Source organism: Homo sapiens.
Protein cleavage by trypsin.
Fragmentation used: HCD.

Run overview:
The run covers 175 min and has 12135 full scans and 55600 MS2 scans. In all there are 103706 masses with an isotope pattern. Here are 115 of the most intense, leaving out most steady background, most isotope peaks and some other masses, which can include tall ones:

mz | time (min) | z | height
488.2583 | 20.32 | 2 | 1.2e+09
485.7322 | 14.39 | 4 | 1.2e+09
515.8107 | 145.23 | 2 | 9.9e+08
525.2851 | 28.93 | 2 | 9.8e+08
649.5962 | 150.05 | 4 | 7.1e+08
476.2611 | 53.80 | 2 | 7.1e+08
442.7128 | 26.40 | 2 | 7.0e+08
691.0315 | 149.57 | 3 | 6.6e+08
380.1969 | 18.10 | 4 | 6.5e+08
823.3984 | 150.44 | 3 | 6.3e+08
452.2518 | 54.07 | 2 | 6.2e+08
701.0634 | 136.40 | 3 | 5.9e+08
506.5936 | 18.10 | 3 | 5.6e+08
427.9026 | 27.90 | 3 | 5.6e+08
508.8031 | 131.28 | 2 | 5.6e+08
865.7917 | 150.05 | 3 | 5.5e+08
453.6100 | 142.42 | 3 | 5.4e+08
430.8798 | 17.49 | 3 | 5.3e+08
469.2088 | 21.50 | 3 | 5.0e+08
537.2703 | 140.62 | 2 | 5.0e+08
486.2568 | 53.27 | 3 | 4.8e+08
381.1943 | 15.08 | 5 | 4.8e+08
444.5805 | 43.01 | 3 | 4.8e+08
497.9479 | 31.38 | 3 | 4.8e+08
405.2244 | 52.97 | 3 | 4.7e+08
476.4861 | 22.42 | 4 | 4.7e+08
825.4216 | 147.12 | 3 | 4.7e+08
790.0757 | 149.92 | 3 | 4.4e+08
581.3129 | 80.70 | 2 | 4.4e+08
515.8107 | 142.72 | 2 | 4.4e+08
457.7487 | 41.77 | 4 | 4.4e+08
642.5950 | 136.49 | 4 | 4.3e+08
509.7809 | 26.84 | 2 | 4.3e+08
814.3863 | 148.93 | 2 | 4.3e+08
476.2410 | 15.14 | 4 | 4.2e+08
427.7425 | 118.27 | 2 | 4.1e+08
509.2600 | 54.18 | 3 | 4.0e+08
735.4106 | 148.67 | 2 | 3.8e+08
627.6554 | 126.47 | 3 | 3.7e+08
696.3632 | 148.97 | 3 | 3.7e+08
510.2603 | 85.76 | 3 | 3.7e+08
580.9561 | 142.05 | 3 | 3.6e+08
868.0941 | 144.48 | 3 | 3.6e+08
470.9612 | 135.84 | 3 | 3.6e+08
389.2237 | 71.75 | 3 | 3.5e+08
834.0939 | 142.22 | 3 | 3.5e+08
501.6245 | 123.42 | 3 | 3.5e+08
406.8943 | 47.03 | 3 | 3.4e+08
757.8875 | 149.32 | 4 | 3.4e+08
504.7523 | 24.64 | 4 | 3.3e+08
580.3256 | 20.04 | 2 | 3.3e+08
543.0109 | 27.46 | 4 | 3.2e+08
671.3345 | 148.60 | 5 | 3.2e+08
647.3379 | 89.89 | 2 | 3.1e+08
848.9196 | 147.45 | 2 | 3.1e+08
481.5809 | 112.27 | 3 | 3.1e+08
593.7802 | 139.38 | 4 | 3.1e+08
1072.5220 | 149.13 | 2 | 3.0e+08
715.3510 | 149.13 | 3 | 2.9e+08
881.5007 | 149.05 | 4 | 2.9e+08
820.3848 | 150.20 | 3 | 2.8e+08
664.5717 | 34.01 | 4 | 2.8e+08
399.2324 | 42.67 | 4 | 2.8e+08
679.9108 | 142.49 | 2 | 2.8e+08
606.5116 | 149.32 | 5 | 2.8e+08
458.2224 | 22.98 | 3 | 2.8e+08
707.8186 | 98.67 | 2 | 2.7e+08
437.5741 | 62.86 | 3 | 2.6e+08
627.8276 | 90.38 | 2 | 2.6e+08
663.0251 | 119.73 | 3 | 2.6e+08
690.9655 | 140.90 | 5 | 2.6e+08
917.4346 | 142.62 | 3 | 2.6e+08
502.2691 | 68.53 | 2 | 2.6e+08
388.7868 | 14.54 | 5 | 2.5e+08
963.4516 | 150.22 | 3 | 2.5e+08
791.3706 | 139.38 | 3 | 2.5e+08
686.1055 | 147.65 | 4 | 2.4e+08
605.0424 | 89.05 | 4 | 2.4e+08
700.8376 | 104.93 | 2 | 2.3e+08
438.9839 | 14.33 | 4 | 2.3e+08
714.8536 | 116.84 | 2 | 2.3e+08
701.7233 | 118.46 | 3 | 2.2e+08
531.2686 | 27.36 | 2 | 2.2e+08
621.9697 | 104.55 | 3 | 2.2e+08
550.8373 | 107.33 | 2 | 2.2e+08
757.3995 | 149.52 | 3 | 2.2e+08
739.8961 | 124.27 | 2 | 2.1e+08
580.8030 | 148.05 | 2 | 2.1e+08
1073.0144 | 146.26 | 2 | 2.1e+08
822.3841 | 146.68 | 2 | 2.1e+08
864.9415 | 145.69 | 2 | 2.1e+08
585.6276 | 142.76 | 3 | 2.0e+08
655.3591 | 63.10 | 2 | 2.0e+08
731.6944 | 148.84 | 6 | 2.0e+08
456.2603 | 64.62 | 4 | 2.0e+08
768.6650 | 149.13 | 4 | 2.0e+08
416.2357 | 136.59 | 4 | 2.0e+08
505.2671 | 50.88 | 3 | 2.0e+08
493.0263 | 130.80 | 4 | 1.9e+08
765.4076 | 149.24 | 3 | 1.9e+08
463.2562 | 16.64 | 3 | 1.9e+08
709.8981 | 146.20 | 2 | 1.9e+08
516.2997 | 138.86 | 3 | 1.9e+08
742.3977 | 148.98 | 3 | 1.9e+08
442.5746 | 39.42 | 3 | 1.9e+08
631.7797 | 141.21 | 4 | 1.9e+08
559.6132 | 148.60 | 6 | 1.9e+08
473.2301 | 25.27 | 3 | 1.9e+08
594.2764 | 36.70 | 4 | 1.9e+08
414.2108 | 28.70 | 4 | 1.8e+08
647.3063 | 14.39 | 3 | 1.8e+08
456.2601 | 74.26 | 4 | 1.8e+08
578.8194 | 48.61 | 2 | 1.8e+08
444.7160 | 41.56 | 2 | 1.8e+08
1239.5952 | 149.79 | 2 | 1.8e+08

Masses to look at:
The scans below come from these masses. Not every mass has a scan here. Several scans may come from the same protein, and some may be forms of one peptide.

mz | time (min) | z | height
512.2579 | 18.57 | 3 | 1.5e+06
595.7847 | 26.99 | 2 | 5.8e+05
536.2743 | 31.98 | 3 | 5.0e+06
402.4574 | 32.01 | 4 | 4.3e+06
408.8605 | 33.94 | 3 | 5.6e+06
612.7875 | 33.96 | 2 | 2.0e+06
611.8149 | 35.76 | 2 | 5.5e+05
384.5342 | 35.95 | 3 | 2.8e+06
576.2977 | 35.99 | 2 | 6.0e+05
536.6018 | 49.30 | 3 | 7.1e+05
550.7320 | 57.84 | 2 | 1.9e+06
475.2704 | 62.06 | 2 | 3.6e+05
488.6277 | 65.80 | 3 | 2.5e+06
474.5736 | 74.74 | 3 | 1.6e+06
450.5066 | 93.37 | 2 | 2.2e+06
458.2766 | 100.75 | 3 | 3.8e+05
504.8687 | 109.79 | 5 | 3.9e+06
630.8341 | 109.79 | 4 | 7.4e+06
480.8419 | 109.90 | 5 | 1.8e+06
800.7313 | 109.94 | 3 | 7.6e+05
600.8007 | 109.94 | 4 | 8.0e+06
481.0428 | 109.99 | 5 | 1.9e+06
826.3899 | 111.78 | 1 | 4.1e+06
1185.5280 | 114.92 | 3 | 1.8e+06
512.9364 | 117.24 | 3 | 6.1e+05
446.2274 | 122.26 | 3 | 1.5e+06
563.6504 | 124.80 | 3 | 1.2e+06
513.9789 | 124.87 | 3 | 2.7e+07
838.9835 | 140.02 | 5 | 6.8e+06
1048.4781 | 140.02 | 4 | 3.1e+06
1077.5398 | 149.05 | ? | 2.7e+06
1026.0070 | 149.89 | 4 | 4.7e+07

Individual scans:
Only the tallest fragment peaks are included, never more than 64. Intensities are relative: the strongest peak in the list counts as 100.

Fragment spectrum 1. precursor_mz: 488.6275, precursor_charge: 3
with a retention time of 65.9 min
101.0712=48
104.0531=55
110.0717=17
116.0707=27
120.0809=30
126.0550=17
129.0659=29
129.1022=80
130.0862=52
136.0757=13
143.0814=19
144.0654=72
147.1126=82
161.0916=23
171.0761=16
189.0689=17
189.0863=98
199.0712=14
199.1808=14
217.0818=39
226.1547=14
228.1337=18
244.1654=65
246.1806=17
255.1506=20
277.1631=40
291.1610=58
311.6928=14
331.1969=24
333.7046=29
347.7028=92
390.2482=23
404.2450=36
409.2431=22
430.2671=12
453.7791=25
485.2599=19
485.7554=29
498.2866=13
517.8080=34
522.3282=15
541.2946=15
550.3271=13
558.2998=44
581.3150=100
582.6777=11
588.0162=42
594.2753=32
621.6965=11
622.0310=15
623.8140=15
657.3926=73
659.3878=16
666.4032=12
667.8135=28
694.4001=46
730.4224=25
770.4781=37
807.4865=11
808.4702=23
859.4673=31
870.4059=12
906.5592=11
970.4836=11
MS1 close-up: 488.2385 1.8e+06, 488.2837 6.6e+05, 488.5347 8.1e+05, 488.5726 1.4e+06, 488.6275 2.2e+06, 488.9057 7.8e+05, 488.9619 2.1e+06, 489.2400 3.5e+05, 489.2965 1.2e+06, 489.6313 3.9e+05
Assignments: y1 at 147.1126; y2 at 244.1654; y3 at 331.1969; y4 at 430.2671; y6 at 657.3926; y7 at 770.4781; b2 at 189.0863; b5 at 581.3150; b5²⁺ at 291.1610; b6 at 694.4001; b6²⁺ at 347.7028; b7 at 807.4865; b7²⁺ at 404.2450; b8 at 906.5592; b8²⁺ at 453.7791; b9²⁺ at 517.8080; b12²⁺ at 659.3878; y1-H2O at 129.1022; y1-NH3 at 130.0862; y2-H2O at 226.1547; y5-NH3 at 541.2946; b2-H2O at 171.0761; a2 at 161.0916; a6 at 666.4032; int. VQ at 228.1337; Imm-Q at 101.0712; Imm-H at 110.0717
Putative peptide: TSRVHLIVQVSPK
ID confidence: very high, 99%
From: Neurotrimin (NTM, Q9P121)

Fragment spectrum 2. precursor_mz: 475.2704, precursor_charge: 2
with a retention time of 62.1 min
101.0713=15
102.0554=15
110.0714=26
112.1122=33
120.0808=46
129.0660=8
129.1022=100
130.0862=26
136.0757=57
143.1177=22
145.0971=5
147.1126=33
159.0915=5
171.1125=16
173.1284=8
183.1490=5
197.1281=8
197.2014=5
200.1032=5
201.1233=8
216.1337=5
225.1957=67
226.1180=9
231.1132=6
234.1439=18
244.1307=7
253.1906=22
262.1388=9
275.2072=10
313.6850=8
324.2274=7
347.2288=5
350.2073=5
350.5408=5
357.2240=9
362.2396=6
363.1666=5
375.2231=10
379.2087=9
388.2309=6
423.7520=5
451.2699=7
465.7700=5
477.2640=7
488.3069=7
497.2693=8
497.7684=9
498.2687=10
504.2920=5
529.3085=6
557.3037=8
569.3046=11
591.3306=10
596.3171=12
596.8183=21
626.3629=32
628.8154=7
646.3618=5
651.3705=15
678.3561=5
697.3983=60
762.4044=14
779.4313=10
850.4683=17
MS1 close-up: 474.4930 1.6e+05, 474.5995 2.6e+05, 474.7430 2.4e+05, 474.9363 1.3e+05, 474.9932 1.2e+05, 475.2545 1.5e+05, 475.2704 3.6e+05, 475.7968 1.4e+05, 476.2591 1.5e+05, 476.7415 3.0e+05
Assignments: y1 at 147.1126; y2 at 262.1388; y3 at 375.2231; y4 at 488.3069; y5 at 651.3705; y6 at 779.4313; y7 at 850.4683; b2 at 171.1125; y1-H2O at 129.1022; y1-NH3 at 130.0862; y2-H2O at 244.1307; y6-NH3 at 762.4044; b5-H2O at 557.3037; a2 at 143.1177; int. AQY at 363.1666; Imm-Q at 101.0713; Imm-Y at 136.0757
Putative peptide: VAQYLLDK
ID confidence: very high, 99%
From: Ras-specific guanine nucleotide-releasing factor 2 (RASGRF2, O14827)

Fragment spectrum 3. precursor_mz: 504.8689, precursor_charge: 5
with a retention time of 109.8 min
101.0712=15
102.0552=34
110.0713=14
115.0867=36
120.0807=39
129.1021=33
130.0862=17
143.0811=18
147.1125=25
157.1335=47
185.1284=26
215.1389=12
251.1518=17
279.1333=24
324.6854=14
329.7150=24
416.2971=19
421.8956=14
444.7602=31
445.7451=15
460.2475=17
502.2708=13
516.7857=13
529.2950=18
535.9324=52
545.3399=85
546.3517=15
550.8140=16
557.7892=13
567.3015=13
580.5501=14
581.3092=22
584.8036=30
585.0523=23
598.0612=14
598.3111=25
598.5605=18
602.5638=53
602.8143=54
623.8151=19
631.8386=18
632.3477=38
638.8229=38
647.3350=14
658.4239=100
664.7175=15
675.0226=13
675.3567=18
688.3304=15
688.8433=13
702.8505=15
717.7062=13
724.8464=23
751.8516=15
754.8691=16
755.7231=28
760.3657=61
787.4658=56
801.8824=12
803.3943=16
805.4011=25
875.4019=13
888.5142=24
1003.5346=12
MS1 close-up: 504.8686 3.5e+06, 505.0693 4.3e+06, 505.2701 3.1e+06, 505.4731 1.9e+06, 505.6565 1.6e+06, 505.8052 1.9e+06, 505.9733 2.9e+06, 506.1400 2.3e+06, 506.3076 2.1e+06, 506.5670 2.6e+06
Assignments: y1 at 147.1125; y3 at 416.2971; y4 at 545.3399; y5 at 658.4239; y5²⁺ at 329.7150; y6 at 787.4658; y7 at 888.5142; y7²⁺ at 444.7602; y8 at 1003.5346; y8²⁺ at 502.2708; y10²⁺ at 623.8151; y11²⁺ at 688.3304; y16³⁺ at 675.0226; y17³⁺ at 717.7062; y18³⁺ at 755.7231; b2 at 185.1284; b9²⁺ at 516.7857; y1-H2O at 129.1021; y1-NH3 at 130.0862; y9-NH3²⁺ at 557.7892; a2 at 157.1335; Imm-Q at 101.0712; Imm-E at 102.0552; Imm-H at 110.0713; y16³⁺ 13C at 675.3567
Putative peptide: IAANQLRHQLEDQDTEIERLK
ID confidence: very high, 99%
From: Ras-specific guanine nucleotide-releasing factor 2 (RASGRF2, O14827)

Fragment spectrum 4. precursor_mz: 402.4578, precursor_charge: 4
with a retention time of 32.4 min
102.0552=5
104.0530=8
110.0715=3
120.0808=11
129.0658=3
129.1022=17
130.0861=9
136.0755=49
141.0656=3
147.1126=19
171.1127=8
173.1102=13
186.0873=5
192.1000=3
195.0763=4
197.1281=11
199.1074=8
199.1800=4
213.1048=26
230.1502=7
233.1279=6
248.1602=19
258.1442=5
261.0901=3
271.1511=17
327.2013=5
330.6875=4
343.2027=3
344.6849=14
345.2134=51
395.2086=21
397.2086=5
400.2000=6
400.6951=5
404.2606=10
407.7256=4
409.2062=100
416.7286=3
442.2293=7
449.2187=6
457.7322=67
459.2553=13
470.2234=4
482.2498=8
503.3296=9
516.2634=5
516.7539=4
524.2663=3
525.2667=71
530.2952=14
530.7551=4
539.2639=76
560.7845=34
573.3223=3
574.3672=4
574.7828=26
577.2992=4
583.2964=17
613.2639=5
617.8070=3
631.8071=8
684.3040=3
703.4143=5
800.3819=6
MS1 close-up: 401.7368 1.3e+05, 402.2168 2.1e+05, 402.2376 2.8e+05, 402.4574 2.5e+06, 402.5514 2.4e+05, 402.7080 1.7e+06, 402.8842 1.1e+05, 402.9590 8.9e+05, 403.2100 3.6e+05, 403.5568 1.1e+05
Assignments: y1 at 147.1126; y2 at 248.1602; y3 at 345.2134; y3²⁺ at 173.1102; y4 at 459.2553; y5 at 530.2952; b3 at 271.1511; b6²⁺ at 344.6849; b7²⁺ at 409.2062; b8²⁺ at 457.7322; b9²⁺ at 539.2639; b10²⁺ at 574.7828; b11²⁺ at 631.8071; y1-H2O at 129.1022; y1-NH3 at 130.0861; y2-H2O at 230.1502; y3-H2O at 327.2013; y4-NH3 at 442.2293; b5-NH3 at 524.2663; b7-NH3 at 800.3819; b7-H2O²⁺ at 400.2000; b7-NH3²⁺ at 400.6951; b8-NH3²⁺ at 449.2187; b9-NH3²⁺ at 530.7551; int. PT-CO at 171.1127; int. AN at 186.0873; int. PT at 199.1074; Imm-E at 102.0552; Imm-F at 120.0808; Imm-Y at 136.0755
Putative peptide: RGGNRFEPYANPTK
ID confidence: very high, 99%
From: Heterogeneous nuclear ribonucleoprotein M (HNRNPM, P52272)

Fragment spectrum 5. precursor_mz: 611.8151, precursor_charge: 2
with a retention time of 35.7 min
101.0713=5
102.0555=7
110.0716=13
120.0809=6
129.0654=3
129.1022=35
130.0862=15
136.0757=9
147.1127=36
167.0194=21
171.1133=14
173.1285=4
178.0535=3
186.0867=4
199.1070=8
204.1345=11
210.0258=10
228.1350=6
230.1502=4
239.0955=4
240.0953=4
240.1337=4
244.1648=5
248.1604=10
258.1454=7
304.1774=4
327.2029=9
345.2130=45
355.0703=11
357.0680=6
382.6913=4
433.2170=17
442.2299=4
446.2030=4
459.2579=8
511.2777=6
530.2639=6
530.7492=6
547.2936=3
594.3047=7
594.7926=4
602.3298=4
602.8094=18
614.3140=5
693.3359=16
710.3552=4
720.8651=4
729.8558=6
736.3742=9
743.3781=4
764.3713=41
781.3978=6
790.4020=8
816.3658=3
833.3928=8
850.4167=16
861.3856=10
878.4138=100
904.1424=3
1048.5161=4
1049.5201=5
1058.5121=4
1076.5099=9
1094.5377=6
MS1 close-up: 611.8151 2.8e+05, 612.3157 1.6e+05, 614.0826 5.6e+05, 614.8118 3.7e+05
Compared with scan 4, this peptide measures about 384.19 Da lighter. The peaks in common include scan 4's y1, y2, y3 and y4. Moved by the same mass, divided by the ion's charge: scan 4's b10²⁺ to 382.6913 (b6²⁺ here).
Assignments: y1 at 147.1127; y2 at 248.1604; y3 at 345.2130; y4 at 459.2579; y7 at 790.4020; b2 at 304.1774; b3 at 433.2170; b4 at 530.2639; b5 at 693.3359; b6 at 764.3713; b6²⁺ at 382.6913; b7 at 878.4138; b9 at 1076.5099; y1-H2O at 129.1022; y1-NH3 at 130.0862; y2-H2O at 230.1502; y3-H2O at 327.2029; y4-NH3 at 442.2299; y9-H2O at 1048.5161; b7-NH3 at 861.3856; b9-H2O at 1058.5121; a6 at 736.3742; a7 at 850.4167; parent-H2O²⁺ at 602.8094; int. PT-CO at 171.1133; int. AN at 186.0867; int. PT at 199.1070; int. PYAN at 446.2030; Imm-E at 102.0555; Imm-F at 120.0809; Imm-Y at 136.0757; y9-H2O 13C at 1049.5201
Putative peptide: RFEPYANPTK
ID confidence: very high, 99%
From: Heterogeneous nuclear ribonucleoprotein M (HNRNPM, P52272)

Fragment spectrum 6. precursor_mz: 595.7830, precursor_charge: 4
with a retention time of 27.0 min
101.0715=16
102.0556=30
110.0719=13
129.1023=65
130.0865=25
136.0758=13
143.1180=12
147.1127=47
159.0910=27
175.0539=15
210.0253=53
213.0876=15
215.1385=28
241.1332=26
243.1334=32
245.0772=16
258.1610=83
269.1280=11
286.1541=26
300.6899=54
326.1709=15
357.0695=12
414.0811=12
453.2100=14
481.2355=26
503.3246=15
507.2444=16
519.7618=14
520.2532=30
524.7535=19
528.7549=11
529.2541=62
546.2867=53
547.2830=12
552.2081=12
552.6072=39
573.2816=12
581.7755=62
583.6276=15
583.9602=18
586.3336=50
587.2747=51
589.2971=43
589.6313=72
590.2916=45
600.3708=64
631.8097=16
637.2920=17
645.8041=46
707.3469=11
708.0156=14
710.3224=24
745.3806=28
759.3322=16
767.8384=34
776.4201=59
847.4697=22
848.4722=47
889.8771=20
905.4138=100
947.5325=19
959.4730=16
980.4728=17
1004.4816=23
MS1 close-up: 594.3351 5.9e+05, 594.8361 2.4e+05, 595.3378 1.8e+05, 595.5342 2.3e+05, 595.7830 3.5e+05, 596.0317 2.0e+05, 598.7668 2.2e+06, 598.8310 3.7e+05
Assignments: y1 at 147.1127; y4 at 503.3246; y5 at 600.3708; y5²⁺ at 300.6899; y8 at 959.4730; b2 at 286.1541; b7²⁺ at 481.2355; b8²⁺ at 524.7535; b9²⁺ at 581.7755; b10²⁺ at 645.8041; b11²⁺ at 710.3224; b12²⁺ at 767.8384; b14²⁺ at 889.8771; y1-H2O at 129.1023; y1-NH3 at 130.0865; b2-NH3 at 269.1280; b10-NH3²⁺ at 637.2920; b12-NH3²⁺ at 759.3322; a1 at 102.0556; a2 at 258.1610; int. PDI at 326.1709; Imm-Q at 101.0715; Imm-Y at 136.0758
Putative peptide: ERMRPYQSNQEDEDPDIKK picked at isotope +2
ID confidence: very high, 99%
From: Ras-specific guanine nucleotide-releasing factor 2 (RASGRF2, O14827)

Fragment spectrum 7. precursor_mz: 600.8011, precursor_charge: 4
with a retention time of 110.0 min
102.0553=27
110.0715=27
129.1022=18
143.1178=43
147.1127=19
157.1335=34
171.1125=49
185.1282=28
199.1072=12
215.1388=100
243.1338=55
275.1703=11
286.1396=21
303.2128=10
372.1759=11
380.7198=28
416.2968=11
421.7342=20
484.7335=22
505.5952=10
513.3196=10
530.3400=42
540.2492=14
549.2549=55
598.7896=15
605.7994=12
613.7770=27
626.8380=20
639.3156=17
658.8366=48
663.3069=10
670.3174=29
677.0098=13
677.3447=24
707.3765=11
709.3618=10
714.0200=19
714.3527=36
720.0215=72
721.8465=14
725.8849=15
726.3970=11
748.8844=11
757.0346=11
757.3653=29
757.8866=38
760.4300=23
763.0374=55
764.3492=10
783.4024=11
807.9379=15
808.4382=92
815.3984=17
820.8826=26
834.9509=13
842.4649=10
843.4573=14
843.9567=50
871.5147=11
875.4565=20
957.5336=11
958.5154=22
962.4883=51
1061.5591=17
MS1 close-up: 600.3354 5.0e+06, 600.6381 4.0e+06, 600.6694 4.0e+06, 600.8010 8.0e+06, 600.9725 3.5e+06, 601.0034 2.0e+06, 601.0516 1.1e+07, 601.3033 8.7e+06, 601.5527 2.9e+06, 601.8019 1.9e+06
Assignments: y1 at 147.1127; y2 at 303.2128; y3 at 416.2968; y4 at 530.3400; y6 at 760.4300; y6²⁺ at 380.7198; y7 at 875.4565; y8 at 962.4883; y9 at 1061.5591; y12²⁺ at 721.8465; y16³⁺ at 639.3156; y17³⁺ at 677.0098; y18³⁺ at 720.0215; y19³⁺ at 763.0374; b2 at 243.1338; b3 at 372.1759; b10²⁺ at 605.7994; b11²⁺ at 670.3174; b14²⁺ at 820.8826; y1-H2O at 129.1022; a2 at 215.1388; Imm-E at 102.0553; Imm-H at 110.0715; y17³⁺ 13C at 677.3447
Putative peptide: LEELSRVMHDEVSDTENIRK
ID confidence: very high, 99%
From: Ras-specific guanine nucleotide-releasing factor 2 (RASGRF2, O14827)

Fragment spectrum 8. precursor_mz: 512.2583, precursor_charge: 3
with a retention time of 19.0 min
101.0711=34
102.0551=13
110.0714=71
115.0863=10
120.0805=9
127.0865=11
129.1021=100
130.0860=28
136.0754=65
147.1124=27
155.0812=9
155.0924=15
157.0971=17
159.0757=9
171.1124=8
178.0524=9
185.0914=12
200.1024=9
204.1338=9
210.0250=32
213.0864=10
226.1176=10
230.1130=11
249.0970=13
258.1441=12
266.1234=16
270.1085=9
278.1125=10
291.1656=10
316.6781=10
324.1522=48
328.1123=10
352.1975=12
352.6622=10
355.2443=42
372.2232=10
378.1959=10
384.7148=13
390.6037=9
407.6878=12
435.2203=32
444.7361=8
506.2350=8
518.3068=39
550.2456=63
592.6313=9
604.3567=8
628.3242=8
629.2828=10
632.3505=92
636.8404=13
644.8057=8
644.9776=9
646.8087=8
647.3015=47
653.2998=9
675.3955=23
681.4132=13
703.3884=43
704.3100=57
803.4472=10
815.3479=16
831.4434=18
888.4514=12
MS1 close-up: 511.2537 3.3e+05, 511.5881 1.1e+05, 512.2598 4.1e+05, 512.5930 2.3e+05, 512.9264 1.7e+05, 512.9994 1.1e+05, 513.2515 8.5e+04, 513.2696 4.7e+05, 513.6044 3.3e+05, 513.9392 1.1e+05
Assignments: y1 at 147.1124; y2 at 204.1338; y3 at 291.1656; y4 at 378.1959; y5 at 435.2203; y6 at 550.2456; y7 at 647.3015; y7²⁺ at 324.1522; y8²⁺ at 352.6622; b3 at 355.2443; b4 at 518.3068; b5 at 632.3505; b5²⁺ at 316.6781; b6 at 703.3884; b6²⁺ at 352.1975; b7 at 831.4434; b8²⁺ at 444.7361; y1-H2O at 129.1021; y1-NH3 at 130.0860; y7-H2O at 629.2828; y9-NH3 at 815.3479; y9-H2O²⁺ at 407.6878; b2-NH3²⁺ at 120.0805; a5 at 604.3567; a6 at 675.3955; a7 at 803.4472; int. GP-CO at 127.0865; int. GP at 155.0812; int. PN[Deamidated]-CO at 185.0914; int. AQ at 200.1024; int. PN[Deamidated] at 213.0864; int. GPN[Deamidated] at 270.1085; int. YN at 278.1125; Imm-Q at 101.0711; Imm-Y at 136.0754
Putative peptide: RVVYNAQGPN[Deamidated]GSSGK
ID confidence: very high, 99%
From: Ras-related protein Rab-27B (RAB27B, O00194)

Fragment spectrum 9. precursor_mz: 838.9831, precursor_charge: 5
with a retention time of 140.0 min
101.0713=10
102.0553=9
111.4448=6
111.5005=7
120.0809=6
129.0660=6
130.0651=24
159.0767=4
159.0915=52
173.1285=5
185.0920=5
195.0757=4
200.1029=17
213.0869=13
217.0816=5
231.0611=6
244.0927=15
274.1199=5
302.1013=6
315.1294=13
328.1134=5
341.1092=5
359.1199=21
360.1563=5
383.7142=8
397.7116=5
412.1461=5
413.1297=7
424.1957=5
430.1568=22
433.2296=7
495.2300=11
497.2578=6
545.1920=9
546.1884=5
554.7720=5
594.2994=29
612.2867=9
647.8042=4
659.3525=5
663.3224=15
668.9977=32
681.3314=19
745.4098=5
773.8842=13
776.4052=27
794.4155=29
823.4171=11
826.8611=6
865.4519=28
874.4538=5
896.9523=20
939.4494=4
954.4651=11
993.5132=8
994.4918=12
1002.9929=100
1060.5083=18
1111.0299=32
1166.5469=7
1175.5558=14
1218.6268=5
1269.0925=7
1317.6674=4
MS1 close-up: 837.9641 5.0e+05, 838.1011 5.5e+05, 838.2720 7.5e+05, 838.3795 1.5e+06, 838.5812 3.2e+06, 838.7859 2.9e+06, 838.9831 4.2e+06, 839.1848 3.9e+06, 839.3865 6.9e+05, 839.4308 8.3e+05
Assignments: y6 at 745.4098; y7 at 874.4538; y10 at 1218.6268; y11²⁺ at 659.3525; y13²⁺ at 773.8842; y14²⁺ at 823.4171; y15²⁺ at 896.9523; y16²⁺ at 954.4651; y17²⁺ at 1002.9929; y17³⁺ at 668.9977; y18²⁺ at 1060.5083; y19²⁺ at 1111.0299; y20²⁺ at 1175.5558; b2 at 159.0767; b5 at 424.1957; b6 at 495.2300; b7 at 594.2994; b8 at 681.3314; b9 at 794.4155; b9²⁺ at 397.7116; b10 at 865.4519; b10²⁺ at 433.2296; b11 at 993.5132; b11²⁺ at 497.2578; b12²⁺ at 554.7720; b13²⁺ at 612.2867; b14²⁺ at 647.8042; b18²⁺ at 826.8611; y20-H2O²⁺ at 1166.5469; b8-H2O at 663.3224; b9-H2O at 776.4052; int. AG at 129.0660; int. DP-CO at 185.0920; int. AQ at 200.1029; int. DP at 213.0869; int. TD at 217.0816; int. DD at 231.0611; int. QD at 244.0927; int. AQD at 315.1294; int. DPD at 328.1134; int. QDD at 359.1199; int. PDF at 360.1563; int. AQDD at 430.1568; Imm-Q at 101.0713; Imm-E at 102.0553; Imm-F at 120.0809; Imm-W at 159.0915
Putative peptide: ASAGHAVSIAQDDAGADDWETDPDFVNDVSEKEQRWGAK picked at isotope +3
ID confidence: very high, 99%
From: Src substrate cortactin (CTTN, Q14247)

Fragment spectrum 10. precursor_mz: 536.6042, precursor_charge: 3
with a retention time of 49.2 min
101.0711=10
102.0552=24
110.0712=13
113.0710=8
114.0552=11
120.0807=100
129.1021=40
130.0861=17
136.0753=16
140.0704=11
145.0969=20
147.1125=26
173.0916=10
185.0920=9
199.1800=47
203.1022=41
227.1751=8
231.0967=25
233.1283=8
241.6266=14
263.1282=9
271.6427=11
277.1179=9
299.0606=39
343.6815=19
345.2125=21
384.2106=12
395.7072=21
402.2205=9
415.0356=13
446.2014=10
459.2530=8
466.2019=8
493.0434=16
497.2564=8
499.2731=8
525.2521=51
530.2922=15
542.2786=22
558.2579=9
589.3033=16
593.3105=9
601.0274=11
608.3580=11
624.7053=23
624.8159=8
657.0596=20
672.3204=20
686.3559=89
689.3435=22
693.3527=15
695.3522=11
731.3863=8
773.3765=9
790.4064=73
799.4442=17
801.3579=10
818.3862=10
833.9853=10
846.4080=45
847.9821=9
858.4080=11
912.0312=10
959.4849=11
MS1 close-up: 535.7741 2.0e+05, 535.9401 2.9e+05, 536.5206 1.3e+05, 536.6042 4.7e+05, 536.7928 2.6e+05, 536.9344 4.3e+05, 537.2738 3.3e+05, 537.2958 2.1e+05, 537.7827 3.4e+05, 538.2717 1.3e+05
Compared with scan 4, this peptide measures about 0.99 Da heavier. Shared peaks include scan 4's y1, y3, y4 and y5.
Assignments: y1 at 147.1125; y3 at 345.2125; y4 at 459.2530; y5 at 530.2922; y6 at 693.3527; y7 at 790.4064; y7²⁺ at 395.7072; b5 at 542.2786; b5²⁺ at 271.6427; b6 at 689.3435; b7 at 818.3862; y1-H2O at 129.1021; y1-NH3 at 130.0861; y7-NH3 at 773.3765; b5-NH3 at 525.2521; b5-NH3²⁺ at 263.1282; b6-NH3 at 672.3204; b7-NH3 at 801.3579; int. PYAN at 446.2014; Imm-E at 102.0552; Imm-F at 120.0807; Imm-Y at 136.0753
Putative peptide: RGGNR[Deamidated]FEPYANPTK
ID confidence: moderate, 80%
Other contenders: RGGN[Deamidated]RFEPYANPTK, very low, 5%
Localization is not certain.
From: Heterogeneous nuclear ribonucleoprotein M (HNRNPM, P52272)

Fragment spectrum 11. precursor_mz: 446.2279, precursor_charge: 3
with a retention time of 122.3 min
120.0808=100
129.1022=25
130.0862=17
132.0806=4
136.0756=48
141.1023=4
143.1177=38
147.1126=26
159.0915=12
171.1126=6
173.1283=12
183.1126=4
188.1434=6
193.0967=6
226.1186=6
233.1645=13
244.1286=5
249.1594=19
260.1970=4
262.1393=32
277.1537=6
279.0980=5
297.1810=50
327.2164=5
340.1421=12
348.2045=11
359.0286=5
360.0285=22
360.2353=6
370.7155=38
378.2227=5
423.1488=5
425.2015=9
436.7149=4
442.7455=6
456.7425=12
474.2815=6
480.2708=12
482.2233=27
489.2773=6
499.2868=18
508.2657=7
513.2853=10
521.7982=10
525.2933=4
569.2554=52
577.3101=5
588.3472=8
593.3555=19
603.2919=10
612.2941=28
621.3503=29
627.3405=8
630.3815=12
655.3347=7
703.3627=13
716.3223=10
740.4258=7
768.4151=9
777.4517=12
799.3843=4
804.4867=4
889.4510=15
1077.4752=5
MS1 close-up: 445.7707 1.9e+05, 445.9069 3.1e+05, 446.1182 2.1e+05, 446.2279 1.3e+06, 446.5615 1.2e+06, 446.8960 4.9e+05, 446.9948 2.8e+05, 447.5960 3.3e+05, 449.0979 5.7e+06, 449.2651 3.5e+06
Assignments: y1 at 147.1126; y2 at 262.1393; y3 at 425.2015; y4 at 482.2233; y5 at 569.2554; y6 at 716.3223; y10²⁺ at 612.2941; b2 at 171.1126; b3 at 327.2164; b4 at 474.2815; b5 at 621.3503; b6 at 768.4151; b8²⁺ at 456.7425; y1-H2O at 129.1022; y1-NH3 at 130.0862; y2-H2O at 244.1286; y10-H2O²⁺ at 603.2919; a2 at 143.1177; a5 at 593.3555; a6 at 740.4258; int. YD at 279.0980; int. SGYD at 423.1488; int. GRFF at 508.2657; Imm-F at 120.0808; Imm-Y at 136.0756
Putative peptide: LGRFFFSGYDK
ID confidence: very high, 99%
From: Carbonic anhydrase 4 (CA4, P22748)

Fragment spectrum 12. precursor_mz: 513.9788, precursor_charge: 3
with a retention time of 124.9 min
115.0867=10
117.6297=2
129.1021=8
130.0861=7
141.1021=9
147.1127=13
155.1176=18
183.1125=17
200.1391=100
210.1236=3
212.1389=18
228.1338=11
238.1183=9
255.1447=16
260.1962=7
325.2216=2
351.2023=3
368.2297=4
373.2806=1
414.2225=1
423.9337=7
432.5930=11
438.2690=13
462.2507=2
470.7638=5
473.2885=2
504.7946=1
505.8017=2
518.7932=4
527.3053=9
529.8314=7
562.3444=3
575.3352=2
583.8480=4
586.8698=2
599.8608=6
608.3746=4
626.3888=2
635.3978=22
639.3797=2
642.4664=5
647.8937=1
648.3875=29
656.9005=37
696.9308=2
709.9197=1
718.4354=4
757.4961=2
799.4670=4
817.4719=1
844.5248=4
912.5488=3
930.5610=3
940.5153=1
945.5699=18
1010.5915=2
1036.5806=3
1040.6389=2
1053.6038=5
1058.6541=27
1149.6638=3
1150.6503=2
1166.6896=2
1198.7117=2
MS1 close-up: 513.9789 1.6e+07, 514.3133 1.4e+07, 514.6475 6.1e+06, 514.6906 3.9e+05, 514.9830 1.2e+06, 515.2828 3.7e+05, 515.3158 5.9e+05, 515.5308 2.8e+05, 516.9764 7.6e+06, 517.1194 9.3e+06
Assignments: none made
Putative peptide: unknown

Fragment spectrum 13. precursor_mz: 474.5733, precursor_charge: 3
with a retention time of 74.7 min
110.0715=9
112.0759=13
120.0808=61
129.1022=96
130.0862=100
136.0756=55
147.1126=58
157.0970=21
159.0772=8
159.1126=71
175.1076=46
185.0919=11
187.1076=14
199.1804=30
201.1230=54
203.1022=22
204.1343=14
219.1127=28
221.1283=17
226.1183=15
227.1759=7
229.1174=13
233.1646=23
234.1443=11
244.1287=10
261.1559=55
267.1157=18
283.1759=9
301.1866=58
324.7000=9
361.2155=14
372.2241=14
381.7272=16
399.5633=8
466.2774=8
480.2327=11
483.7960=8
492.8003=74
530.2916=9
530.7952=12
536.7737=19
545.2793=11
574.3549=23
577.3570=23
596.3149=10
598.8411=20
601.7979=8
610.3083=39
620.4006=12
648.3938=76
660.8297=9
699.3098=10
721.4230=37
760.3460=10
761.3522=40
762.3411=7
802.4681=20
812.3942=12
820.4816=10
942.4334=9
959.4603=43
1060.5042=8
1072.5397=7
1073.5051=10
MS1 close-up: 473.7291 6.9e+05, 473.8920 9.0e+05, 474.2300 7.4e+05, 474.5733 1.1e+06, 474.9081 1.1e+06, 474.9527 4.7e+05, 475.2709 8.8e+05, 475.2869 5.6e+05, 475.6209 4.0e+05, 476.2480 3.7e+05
Assignments: y1 at 147.1126; y2 at 261.1559; y7 at 959.4603; y7²⁺ at 480.2327; y8 at 1072.5397; y8²⁺ at 536.7737; y9²⁺ at 610.3083; y10²⁺ at 660.8297; b2 at 203.1022; y1-H2O at 129.1022; y1-NH3 at 130.0862; y2-NH3 at 244.1287; y7-NH3 at 942.4334; y9-NH3²⁺ at 601.7979; b2-H2O at 185.0919; a2 at 175.1076; int. LYRY at 596.3149; Imm-F at 120.0808; Imm-Y at 136.0756
Putative peptide: TTFLYRYTDNK
ID confidence: very high, 99%
From: Ras-related protein Rab-27B (RAB27B, O00194)

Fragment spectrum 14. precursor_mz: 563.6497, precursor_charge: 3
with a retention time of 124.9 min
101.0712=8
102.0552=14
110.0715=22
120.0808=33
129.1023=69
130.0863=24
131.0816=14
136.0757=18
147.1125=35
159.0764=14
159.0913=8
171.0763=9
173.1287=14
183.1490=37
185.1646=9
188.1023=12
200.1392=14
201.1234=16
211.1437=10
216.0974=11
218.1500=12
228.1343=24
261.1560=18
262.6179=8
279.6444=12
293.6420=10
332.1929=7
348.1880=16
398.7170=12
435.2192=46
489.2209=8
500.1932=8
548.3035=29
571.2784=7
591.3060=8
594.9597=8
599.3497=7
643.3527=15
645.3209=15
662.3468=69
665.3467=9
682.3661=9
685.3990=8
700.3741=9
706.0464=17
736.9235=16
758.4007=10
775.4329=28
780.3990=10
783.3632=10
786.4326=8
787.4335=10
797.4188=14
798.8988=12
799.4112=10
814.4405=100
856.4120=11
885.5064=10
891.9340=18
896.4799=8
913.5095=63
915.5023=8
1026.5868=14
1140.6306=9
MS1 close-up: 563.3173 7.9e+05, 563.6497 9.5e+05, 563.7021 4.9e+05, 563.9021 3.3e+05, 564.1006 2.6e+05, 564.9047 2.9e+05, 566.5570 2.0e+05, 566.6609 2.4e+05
Assignments: y1 at 147.1125; y2 at 261.1560; y2²⁺ at 131.0816; y3 at 348.1880; y4 at 435.2192; y5 at 548.3035; y6 at 662.3468; y7 at 775.4329; y13²⁺ at 736.9235; b2 at 216.0974; b6 at 685.3990; b7 at 814.4405; b8 at 913.5095; b9 at 1026.5868; b10 at 1140.6306; y1-H2O at 129.1023; y1-NH3 at 130.0863; y6-NH3 at 645.3209; y7-NH3 at 758.4007; b7-NH3 at 797.4188; b7-H2O²⁺ at 398.7170; b8-NH3 at 896.4799; a2 at 188.1023; int. SL-CO at 173.1287; int. LN-CO at 200.1392; int. SL at 201.1234; int. LN at 228.1343; Imm-E at 102.0552
Putative peptide: NTLRSLEVLNLSSNK picked at isotope +1
ID confidence: very high, 99%
From: Oligodendrocyte-myelin glycoprotein (OMG, P23515)

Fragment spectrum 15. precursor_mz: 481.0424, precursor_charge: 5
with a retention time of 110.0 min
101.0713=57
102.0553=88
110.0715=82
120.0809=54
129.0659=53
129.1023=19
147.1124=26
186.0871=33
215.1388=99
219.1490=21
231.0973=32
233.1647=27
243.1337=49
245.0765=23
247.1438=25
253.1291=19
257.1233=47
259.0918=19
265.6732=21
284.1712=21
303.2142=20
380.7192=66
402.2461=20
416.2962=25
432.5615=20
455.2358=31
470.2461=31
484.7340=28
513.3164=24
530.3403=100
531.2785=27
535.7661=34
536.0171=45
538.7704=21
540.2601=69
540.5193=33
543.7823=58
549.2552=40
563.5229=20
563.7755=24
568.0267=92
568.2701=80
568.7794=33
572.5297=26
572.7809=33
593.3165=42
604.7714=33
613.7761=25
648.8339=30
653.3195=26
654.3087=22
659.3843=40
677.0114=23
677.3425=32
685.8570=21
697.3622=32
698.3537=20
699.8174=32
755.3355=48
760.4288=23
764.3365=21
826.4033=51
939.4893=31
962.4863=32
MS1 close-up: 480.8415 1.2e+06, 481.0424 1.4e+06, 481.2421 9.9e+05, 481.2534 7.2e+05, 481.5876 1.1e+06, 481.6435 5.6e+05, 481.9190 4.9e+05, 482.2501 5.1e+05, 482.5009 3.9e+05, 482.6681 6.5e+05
Assignments: y1 at 147.1124; y2 at 303.2142; y3 at 416.2962; y4 at 530.3403; y4²⁺ at 265.6732; y5 at 659.3843; y6 at 760.4288; y6²⁺ at 380.7192; y8 at 962.4863; y9²⁺ at 531.2785; y11²⁺ at 653.3195; y17³⁺ at 677.0114; b2 at 243.1337; y1-H2O at 129.1023; y4-NH3 at 513.3164; a2 at 215.1388; Imm-E at 102.0553; Imm-H at 110.0715; y17³⁺ 13C at 677.3425
Putative peptide: LEELSRVMHDEVSDTENIRK picked at isotope +1
ID confidence: very high, 99%
From: Ras-specific guanine nucleotide-releasing factor 2 (RASGRF2, O14827)

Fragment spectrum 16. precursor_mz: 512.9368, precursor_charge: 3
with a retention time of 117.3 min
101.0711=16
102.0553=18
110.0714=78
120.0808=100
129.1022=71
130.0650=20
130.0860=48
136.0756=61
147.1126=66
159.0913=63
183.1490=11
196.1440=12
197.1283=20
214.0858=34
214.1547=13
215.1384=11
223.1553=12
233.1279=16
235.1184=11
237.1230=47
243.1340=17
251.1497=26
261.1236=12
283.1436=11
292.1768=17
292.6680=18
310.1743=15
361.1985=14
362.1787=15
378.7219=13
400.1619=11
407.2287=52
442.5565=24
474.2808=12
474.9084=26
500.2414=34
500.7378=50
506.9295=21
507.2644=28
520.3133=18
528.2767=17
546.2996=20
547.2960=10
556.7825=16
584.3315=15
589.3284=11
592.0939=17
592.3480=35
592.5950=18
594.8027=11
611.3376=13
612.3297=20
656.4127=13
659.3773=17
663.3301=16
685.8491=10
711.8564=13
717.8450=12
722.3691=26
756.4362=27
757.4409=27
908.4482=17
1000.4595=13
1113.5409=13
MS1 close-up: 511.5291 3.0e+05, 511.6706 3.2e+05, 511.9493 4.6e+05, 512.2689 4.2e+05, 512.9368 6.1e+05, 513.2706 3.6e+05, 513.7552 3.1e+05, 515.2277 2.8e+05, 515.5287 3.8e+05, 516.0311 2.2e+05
Assignments: y1 at 147.1126; y2 at 310.1743; y3 at 407.2287; y4 at 520.3133; y6 at 722.3691; y7 at 908.4482; y1-H2O at 129.1022; y1-NH3 at 130.0860; b3-H2O at 361.1985; b3-NH3 at 362.1787; b4-H2O at 474.2808; b5-H2O at 611.3376; b5-NH3 at 612.3297; b8-NH3 at 1000.4595; b8-H2O²⁺ at 500.2414; b8-NH3²⁺ at 500.7378; b9-NH3 at 1113.5409; b9-H2O²⁺ at 556.7825; a1 at 101.0711; a2 at 214.1547; parent-H2O³⁺ at 506.9295; parent-NH3³⁺ at 507.2644; int. LH-CO at 223.1553; int. PY-CO at 233.1279; int. LH at 251.1497; int. PY at 261.1236; Imm-H at 110.0714; Imm-Y at 136.0756; Imm-W at 159.0913
Putative peptide: QLHLHWSDLPYK
ID confidence: very high, 99%
From: Carbonic anhydrase 4 (CA4, P22748)

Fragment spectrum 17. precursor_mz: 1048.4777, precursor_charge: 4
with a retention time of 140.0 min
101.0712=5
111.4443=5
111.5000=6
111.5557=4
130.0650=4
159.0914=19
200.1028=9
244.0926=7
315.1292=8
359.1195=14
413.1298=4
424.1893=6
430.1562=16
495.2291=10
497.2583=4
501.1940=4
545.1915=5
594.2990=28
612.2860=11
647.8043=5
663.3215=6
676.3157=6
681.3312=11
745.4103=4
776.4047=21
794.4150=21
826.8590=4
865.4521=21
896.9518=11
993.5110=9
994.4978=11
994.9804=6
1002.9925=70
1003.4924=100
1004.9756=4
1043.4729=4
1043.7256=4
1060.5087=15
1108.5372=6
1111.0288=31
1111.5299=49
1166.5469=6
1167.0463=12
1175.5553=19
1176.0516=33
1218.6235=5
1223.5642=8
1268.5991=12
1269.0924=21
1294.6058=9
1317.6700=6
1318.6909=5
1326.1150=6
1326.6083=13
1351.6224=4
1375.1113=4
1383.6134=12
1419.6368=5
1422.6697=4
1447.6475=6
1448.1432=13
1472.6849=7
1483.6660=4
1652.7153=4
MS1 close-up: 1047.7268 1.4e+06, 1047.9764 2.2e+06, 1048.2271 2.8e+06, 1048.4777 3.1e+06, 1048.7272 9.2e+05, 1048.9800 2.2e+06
Assignments: y6 at 745.4103; y10 at 1218.6235; y15²⁺ at 896.9518; y17²⁺ at 1002.9925; y18²⁺ at 1060.5087; y19²⁺ at 1111.0288; y20²⁺ at 1175.5553; y21²⁺ at 1268.5991; y22²⁺ at 1326.1150; y23²⁺ at 1383.6134; y25²⁺ at 1447.6475; b5 at 424.1893; b6 at 495.2291; b7 at 594.2990; b8 at 681.3312; b9 at 794.4150; b10 at 865.4521; b11 at 993.5110; b11²⁺ at 497.2583; b12 at 1108.5372; b13 at 1223.5642; b13²⁺ at 612.2860; b14 at 1294.6058; b14²⁺ at 647.8043; b15 at 1351.6224; b15²⁺ at 676.3157; b16 at 1422.6697; b18 at 1652.7153; b18²⁺ at 826.8590; y20-H2O²⁺ at 1166.5469; y20-NH3²⁺ at 1167.0463; y23-NH3²⁺ at 1375.1113; b8-H2O at 663.3215; b9-H2O at 776.4047; parent-NH3⁴⁺ at 1043.4729; int. AQ at 200.1028; int. QD at 244.0926; int. AQD at 315.1292; int. QDD at 359.1195; int. AQDD at 430.1562; Imm-Q at 101.0712; Imm-W at 159.0914; y17²⁺ 13C at 1003.4924; parent-NH3⁴⁺ 13C at 1043.7256; y19²⁺ 13C at 1111.5299; y20²⁺ 13C at 1176.0516; y21²⁺ 13C at 1269.0924; y22²⁺ 13C at 1326.6083; y25²⁺ 13C at 1448.1432
Putative peptide: ASAGHAVSIAQDDAGADDWETDPDFVNDVSEKEQRWGAK picked at isotope +3
ID confidence: very high, 98%
From: Src substrate cortactin (CTTN, Q14247)

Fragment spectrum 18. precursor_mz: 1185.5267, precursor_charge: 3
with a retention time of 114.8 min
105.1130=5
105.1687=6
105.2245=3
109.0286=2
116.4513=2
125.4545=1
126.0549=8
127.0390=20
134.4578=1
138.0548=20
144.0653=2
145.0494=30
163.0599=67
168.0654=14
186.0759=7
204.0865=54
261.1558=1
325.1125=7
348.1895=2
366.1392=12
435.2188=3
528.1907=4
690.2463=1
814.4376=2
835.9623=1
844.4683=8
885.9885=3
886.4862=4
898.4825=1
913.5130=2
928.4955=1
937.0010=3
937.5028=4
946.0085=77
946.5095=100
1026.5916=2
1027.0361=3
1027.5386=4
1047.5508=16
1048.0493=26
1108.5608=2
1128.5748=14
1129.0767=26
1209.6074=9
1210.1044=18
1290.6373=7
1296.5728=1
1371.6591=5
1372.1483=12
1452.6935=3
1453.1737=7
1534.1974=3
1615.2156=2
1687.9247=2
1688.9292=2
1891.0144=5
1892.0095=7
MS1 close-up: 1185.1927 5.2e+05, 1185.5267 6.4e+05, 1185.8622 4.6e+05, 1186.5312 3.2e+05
Assignments: y2 at 261.1558; y3 at 348.1895; y4 at 435.2188; b7 at 814.4376; b8 at 913.5130; b9 at 1026.5916; oxonium HexNAc fragment at 138.0548; oxonium HexNAc fragment at 144.0653; oxonium HexNAc-2H2O at 168.0654; oxonium HexNAc-H2O at 186.0759; oxonium HexNAc at 204.0865; oxonium HexHexNAc at 366.1392; oxonium Hex2HexNAc at 528.1907; Y0²⁺ at 844.4683; Y1²⁺ at 946.0085; Y2²⁺ at 1047.5508; Y3²⁺ at 1128.5748; Y4²⁺ at 1209.6074; Y5²⁺ at 1290.6373; Y0 at 1687.9247; Y1 at 1891.0144; Y1²⁺ 13C at 946.5095; Y2²⁺ 13C at 1048.0493; Y3²⁺ 13C at 1129.0767; Y4²⁺ 13C at 1210.1044; Y0 13C at 1688.9292; Y1 13C at 1892.0095
Putative peptide: NTLRSLEVLN[Glycan:HexNAc2Hex9]LSSNK picked at isotope +2
ID confidence: high, 90%
From: Oligodendrocyte-myelin glycoprotein (OMG, P23515)

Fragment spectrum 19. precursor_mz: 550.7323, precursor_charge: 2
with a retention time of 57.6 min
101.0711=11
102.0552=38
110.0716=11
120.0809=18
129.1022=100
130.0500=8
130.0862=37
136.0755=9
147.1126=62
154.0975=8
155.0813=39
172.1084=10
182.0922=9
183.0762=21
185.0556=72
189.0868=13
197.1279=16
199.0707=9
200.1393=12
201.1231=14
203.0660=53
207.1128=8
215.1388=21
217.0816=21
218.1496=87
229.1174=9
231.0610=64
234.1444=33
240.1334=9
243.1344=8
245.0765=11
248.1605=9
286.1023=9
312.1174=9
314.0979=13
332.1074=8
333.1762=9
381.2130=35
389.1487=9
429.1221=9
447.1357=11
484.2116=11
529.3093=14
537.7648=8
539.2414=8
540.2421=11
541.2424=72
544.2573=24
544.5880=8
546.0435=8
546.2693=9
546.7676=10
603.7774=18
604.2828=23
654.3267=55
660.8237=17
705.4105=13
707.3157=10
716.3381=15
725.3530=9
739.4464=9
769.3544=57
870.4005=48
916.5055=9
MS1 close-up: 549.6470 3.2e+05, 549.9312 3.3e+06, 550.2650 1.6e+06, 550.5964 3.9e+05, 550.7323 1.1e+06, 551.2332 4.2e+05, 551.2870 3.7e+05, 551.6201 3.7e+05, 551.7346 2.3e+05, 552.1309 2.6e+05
Assignments: y1 at 147.1126; y2 at 234.1444; y3 at 381.2130; y4 at 541.2424; y5 at 654.3267; y6 at 769.3544; y7 at 870.4005; b2 at 231.0610; b3 at 332.1074; b4 at 447.1357; y1-H2O at 129.1022; y1-NH3 at 130.0862; y8-H2O²⁺ at 484.2116; b3-H2O at 314.0979; b4-H2O at 429.1221; a2 at 203.0660; int. DT-CO at 189.0868; int. DT-H2O at 199.0707; int. DI-CO at 201.1231; int. DT at 217.0816; int. DI at 229.1174; int. DIC[Carbamidomethyl] at 389.1487; Imm-F at 120.0809
Putative peptide: DDTDIC[Carbamidomethyl]FSK
ID confidence: very high, 99%
From: Ras-specific guanine nucleotide-releasing factor 2 (RASGRF2, O14827)

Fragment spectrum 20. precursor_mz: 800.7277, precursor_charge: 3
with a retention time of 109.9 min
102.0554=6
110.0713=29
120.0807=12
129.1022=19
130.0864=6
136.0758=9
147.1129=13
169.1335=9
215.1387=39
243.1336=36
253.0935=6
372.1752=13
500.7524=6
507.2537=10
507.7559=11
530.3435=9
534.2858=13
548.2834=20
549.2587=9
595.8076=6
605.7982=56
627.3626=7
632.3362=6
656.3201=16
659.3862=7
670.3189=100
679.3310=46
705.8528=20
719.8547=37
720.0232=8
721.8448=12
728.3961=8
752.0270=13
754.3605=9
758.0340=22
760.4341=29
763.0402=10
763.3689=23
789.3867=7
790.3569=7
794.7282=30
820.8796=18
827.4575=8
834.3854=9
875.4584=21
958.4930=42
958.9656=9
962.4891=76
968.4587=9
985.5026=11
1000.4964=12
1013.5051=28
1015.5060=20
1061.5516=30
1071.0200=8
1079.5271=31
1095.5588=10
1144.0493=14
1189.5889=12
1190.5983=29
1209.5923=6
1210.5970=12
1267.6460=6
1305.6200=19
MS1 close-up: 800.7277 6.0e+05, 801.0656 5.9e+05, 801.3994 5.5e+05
The same neutral mass as scan 7, in a different charge state and at about the same time. Shared peaks include scan 7's y4, y6, y7, y8, y9, y12²⁺, y18³⁺ and y19³⁺.
Assignments: y1 at 147.1129; y4 at 530.3435; y5 at 659.3862; y6 at 760.4341; y7 at 875.4584; y8 at 962.4891; y9 at 1061.5516; y10 at 1190.5983; y10²⁺ at 595.8076; y11 at 1305.6200; y12²⁺ at 721.8448; y18²⁺ at 1079.5271; y18³⁺ at 720.0232; y19²⁺ at 1144.0493; y19³⁺ at 763.0402; b2 at 243.1336; b3 at 372.1752; b6 at 728.3961; b7 at 827.4575; b8 at 958.4930; b9 at 1095.5588; b9²⁺ at 548.2834; b10 at 1210.5970; b10²⁺ at 605.7982; b11²⁺ at 670.3189; b12²⁺ at 719.8547; b13²⁺ at 763.3689; b14²⁺ at 820.8796; y1-H2O at 129.1022; y1-NH3 at 130.0864; y18-NH3²⁺ at 1071.0200; b13-H2O²⁺ at 754.3605; a2 at 215.1387; parent-H2O³⁺ at 794.7282; int. HD at 253.0935; Imm-E at 102.0554; Imm-H at 110.0713
Putative peptide: LEELSRVMHDEVSDTENIRK
ID confidence: high, 90%
From: Ras-specific guanine nucleotide-releasing factor 2 (RASGRF2, O14827)

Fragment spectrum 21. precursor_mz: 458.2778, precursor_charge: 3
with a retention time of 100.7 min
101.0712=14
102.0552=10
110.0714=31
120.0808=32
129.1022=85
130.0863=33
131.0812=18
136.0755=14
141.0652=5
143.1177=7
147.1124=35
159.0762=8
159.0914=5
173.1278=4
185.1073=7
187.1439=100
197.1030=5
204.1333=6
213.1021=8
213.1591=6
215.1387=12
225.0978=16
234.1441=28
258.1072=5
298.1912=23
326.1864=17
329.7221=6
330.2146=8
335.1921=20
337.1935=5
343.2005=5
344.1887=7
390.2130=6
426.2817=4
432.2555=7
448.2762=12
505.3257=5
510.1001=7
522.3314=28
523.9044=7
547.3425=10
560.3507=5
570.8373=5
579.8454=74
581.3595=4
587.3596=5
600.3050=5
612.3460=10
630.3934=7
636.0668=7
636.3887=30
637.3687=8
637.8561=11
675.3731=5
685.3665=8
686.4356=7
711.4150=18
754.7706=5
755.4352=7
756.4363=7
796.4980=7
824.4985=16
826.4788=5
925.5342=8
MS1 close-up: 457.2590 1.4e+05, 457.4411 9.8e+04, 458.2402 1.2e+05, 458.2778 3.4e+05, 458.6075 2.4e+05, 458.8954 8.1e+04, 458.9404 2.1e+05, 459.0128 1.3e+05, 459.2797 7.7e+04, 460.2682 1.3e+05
Assignments: y1 at 147.1124; y2 at 234.1441; y3 at 335.1921; y4 at 448.2762; y5 at 547.3425; y9²⁺ at 522.3314; y10²⁺ at 579.8454; y11²⁺ at 636.3887; b2 at 215.1387; b5 at 600.3050; b7 at 826.4788; y1-H2O at 129.1022; y1-NH3 at 130.0863; y10-H2O²⁺ at 570.8373; a2 at 187.1439; int. LV at 213.1591
Putative peptide: TLDNRILVITSK
ID confidence: very high, 99%
From: DnaJ homolog subfamily A member 4 (DNAJA4, Q8WW22)

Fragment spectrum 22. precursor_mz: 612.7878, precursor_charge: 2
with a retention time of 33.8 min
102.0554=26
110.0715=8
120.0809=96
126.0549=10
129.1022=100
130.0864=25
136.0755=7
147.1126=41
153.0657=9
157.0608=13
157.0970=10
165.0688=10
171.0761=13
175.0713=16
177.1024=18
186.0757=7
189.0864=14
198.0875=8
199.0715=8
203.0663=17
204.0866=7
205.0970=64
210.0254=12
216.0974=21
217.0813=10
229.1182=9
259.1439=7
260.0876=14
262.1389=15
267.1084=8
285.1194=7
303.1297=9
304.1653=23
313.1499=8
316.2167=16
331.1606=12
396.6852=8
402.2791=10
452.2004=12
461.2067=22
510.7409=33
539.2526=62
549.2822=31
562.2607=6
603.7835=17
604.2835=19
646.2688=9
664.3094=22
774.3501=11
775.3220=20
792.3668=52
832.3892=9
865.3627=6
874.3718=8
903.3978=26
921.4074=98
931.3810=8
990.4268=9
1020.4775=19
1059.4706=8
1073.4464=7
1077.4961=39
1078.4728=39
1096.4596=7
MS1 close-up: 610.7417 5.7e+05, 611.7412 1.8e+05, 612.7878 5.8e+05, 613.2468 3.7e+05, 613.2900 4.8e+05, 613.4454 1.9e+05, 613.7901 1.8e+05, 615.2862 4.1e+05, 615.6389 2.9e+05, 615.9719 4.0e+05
Assignments: y1 at 147.1126; y2 at 262.1389; y4 at 549.2822; y5 at 664.3094; y6 at 792.3668; y6²⁺ at 396.6852; y7 at 921.4074; y7²⁺ at 461.2067; y8 at 1020.4775; y8²⁺ at 510.7409; y9 at 1077.4961; y9²⁺ at 539.2526; b2 at 205.0970; b3 at 304.1653; b7 at 832.3892; b9 at 1078.4728; y1-H2O at 129.1022; y1-NH3 at 130.0864; y6-H2O at 774.3501; y7-H2O at 903.3978; y7-H2O²⁺ at 452.2004; a2 at 177.1024; parent-H2O²⁺ at 603.7835; int. GV at 157.0970; int. VE at 229.1182; Imm-E at 102.0554; Imm-F at 120.0809; parent-H2O²⁺ 13C at 604.2835
Putative peptide: FGVEQDRMDK
ID confidence: very high, 99%
From: Src substrate cortactin (CTTN, Q14247)

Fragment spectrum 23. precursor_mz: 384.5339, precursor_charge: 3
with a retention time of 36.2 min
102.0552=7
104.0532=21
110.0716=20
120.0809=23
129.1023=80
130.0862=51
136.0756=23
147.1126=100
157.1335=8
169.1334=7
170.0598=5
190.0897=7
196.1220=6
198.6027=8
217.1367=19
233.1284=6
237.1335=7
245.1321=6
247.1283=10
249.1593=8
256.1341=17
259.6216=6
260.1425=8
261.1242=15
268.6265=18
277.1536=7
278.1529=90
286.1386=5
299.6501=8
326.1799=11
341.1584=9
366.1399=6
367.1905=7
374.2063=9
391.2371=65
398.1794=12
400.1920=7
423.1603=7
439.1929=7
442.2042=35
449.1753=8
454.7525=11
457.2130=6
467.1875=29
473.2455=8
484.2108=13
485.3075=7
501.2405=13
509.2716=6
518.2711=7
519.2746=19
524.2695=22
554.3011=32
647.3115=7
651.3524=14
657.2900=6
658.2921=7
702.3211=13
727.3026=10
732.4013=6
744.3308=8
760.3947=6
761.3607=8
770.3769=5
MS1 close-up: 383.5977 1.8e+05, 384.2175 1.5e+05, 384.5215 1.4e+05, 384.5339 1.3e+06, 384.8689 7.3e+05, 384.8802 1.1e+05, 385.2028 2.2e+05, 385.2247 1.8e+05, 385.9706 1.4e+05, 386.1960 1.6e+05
Assignments: y1 at 147.1126; y2 at 278.1529; y3 at 391.2371; y3²⁺ at 196.1220; y4 at 554.3011; y5 at 651.3524; y5²⁺ at 326.1799; y7²⁺ at 454.7525; y8²⁺ at 519.2746; b3 at 400.1920; b4 at 501.2405; b5²⁺ at 299.6501; b6 at 761.3607; y1-H2O at 129.1023; y1-NH3 at 130.0862; y2-H2O at 260.1425; y2-NH3 at 261.1242; y3-NH3 at 374.2063; b4-NH3 at 484.2108; b6-NH3 at 744.3308; a4 at 473.2455; int. IM-CO at 217.1367; int. IM at 245.1321; int. YI-CO at 249.1593; int. YI at 277.1536; int. RTPY at 518.2711; Imm-E at 102.0552; Imm-M at 104.0532; Imm-Y at 136.0756
Putative peptide: NERTPYIMK
ID confidence: very high, 99%
From: Ras-specific guanine nucleotide-releasing factor 2 (RASGRF2, O14827) (or a close relative)

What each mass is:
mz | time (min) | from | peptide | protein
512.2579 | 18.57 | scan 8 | RVVYNAQGPN[Deamidated]GSSGK | RAB27B
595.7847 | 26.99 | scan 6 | ERMRPYQSNQEDEDPDIKK picked at isotope +2 | RASGRF2
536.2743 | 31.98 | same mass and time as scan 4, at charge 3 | RGGNRFEPYANPTK | HNRNPM
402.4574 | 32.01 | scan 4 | RGGNRFEPYANPTK | HNRNPM
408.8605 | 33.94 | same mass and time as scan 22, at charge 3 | FGVEQDRMDK | CTTN
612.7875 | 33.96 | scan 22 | FGVEQDRMDK | CTTN
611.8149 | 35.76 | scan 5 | RFEPYANPTK | HNRNPM
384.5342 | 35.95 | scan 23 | NERTPYIMK | RASGRF2 (or a close relative)
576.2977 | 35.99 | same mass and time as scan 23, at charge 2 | NERTPYIMK | RASGRF2 (or a close relative)
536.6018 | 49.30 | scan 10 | RGGNR[Deamidated]FEPYANPTK (site uncertain) | HNRNPM
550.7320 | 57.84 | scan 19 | DDTDIC[Carbamidomethyl]FSK | RASGRF2
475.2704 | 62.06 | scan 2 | VAQYLLDK | RASGRF2
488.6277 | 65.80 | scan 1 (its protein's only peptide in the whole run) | TSRVHLIVQVSPK | NTM (rests on one peptide)
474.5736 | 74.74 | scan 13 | TTFLYRYTDNK | RAB27B
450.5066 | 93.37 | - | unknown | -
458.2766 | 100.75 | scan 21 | TLDNRILVITSK | DNAJA4
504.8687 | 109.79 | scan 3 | IAANQLRHQLEDQDTEIERLK | RASGRF2
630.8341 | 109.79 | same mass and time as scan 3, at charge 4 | IAANQLRHQLEDQDTEIERLK | RASGRF2
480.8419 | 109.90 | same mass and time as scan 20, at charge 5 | LEELSRVMHDEVSDTENIRK | RASGRF2
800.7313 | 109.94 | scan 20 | LEELSRVMHDEVSDTENIRK | RASGRF2
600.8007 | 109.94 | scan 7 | LEELSRVMHDEVSDTENIRK | RASGRF2
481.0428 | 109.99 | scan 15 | LEELSRVMHDEVSDTENIRK picked at isotope +1 | RASGRF2
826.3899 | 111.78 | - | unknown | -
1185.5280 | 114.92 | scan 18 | NTLRSLEVLN[Glycan:HexNAc2Hex9]LSSNK picked at isotope +2 | OMG
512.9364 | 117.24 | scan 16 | QLHLHWSDLPYK | CA4
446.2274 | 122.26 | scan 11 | LGRFFFSGYDK | CA4
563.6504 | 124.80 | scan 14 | NTLRSLEVLNLSSNK picked at isotope +1 | OMG
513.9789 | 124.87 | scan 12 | unknown | -
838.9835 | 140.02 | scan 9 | ASAGHAVSIAQDDAGADDWETDPDFVNDVSEKEQRWGAK picked at isotope +3 | CTTN
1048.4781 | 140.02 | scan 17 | ASAGHAVSIAQDDAGADDWETDPDFVNDVSEKEQRWGAK picked at isotope +3 | CTTN
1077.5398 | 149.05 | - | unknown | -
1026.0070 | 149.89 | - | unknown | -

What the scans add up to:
- Scans 2, 3, 6, 7, 15, 19, 20 and 23: 6 peptides of Ras-specific guanine nucleotide-releasing factor 2 (RASGRF2, O14827). These scans cover residues 159-179, 190-208, 419-438, 621-629, 1037-1045 and 1208-1215 of its 1237 residues. 1 of the peptides could also come from a close relative.
- Scans 4, 5 and 10: 2 peptides of Heterogeneous nuclear ribonucleoprotein M (HNRNPM, P52272). These scans cover residues 56-69 of its 730 residues.
- Scans 8 and 13: 2 peptides of Ras-related protein Rab-27B (RAB27B, O00194). These scans cover residues 23-33 and 50-64 of its 218 residues.
- Scans 9, 17 and 22: 2 peptides of Src substrate cortactin (CTTN, Q14247). These scans cover residues 4-42 and 88-97 of its 550 residues.
- Scans 11 and 16: 2 peptides of Carbonic anhydrase 4 (CA4, P22748). These scans cover residues 67-77 and 113-124 of its 312 residues.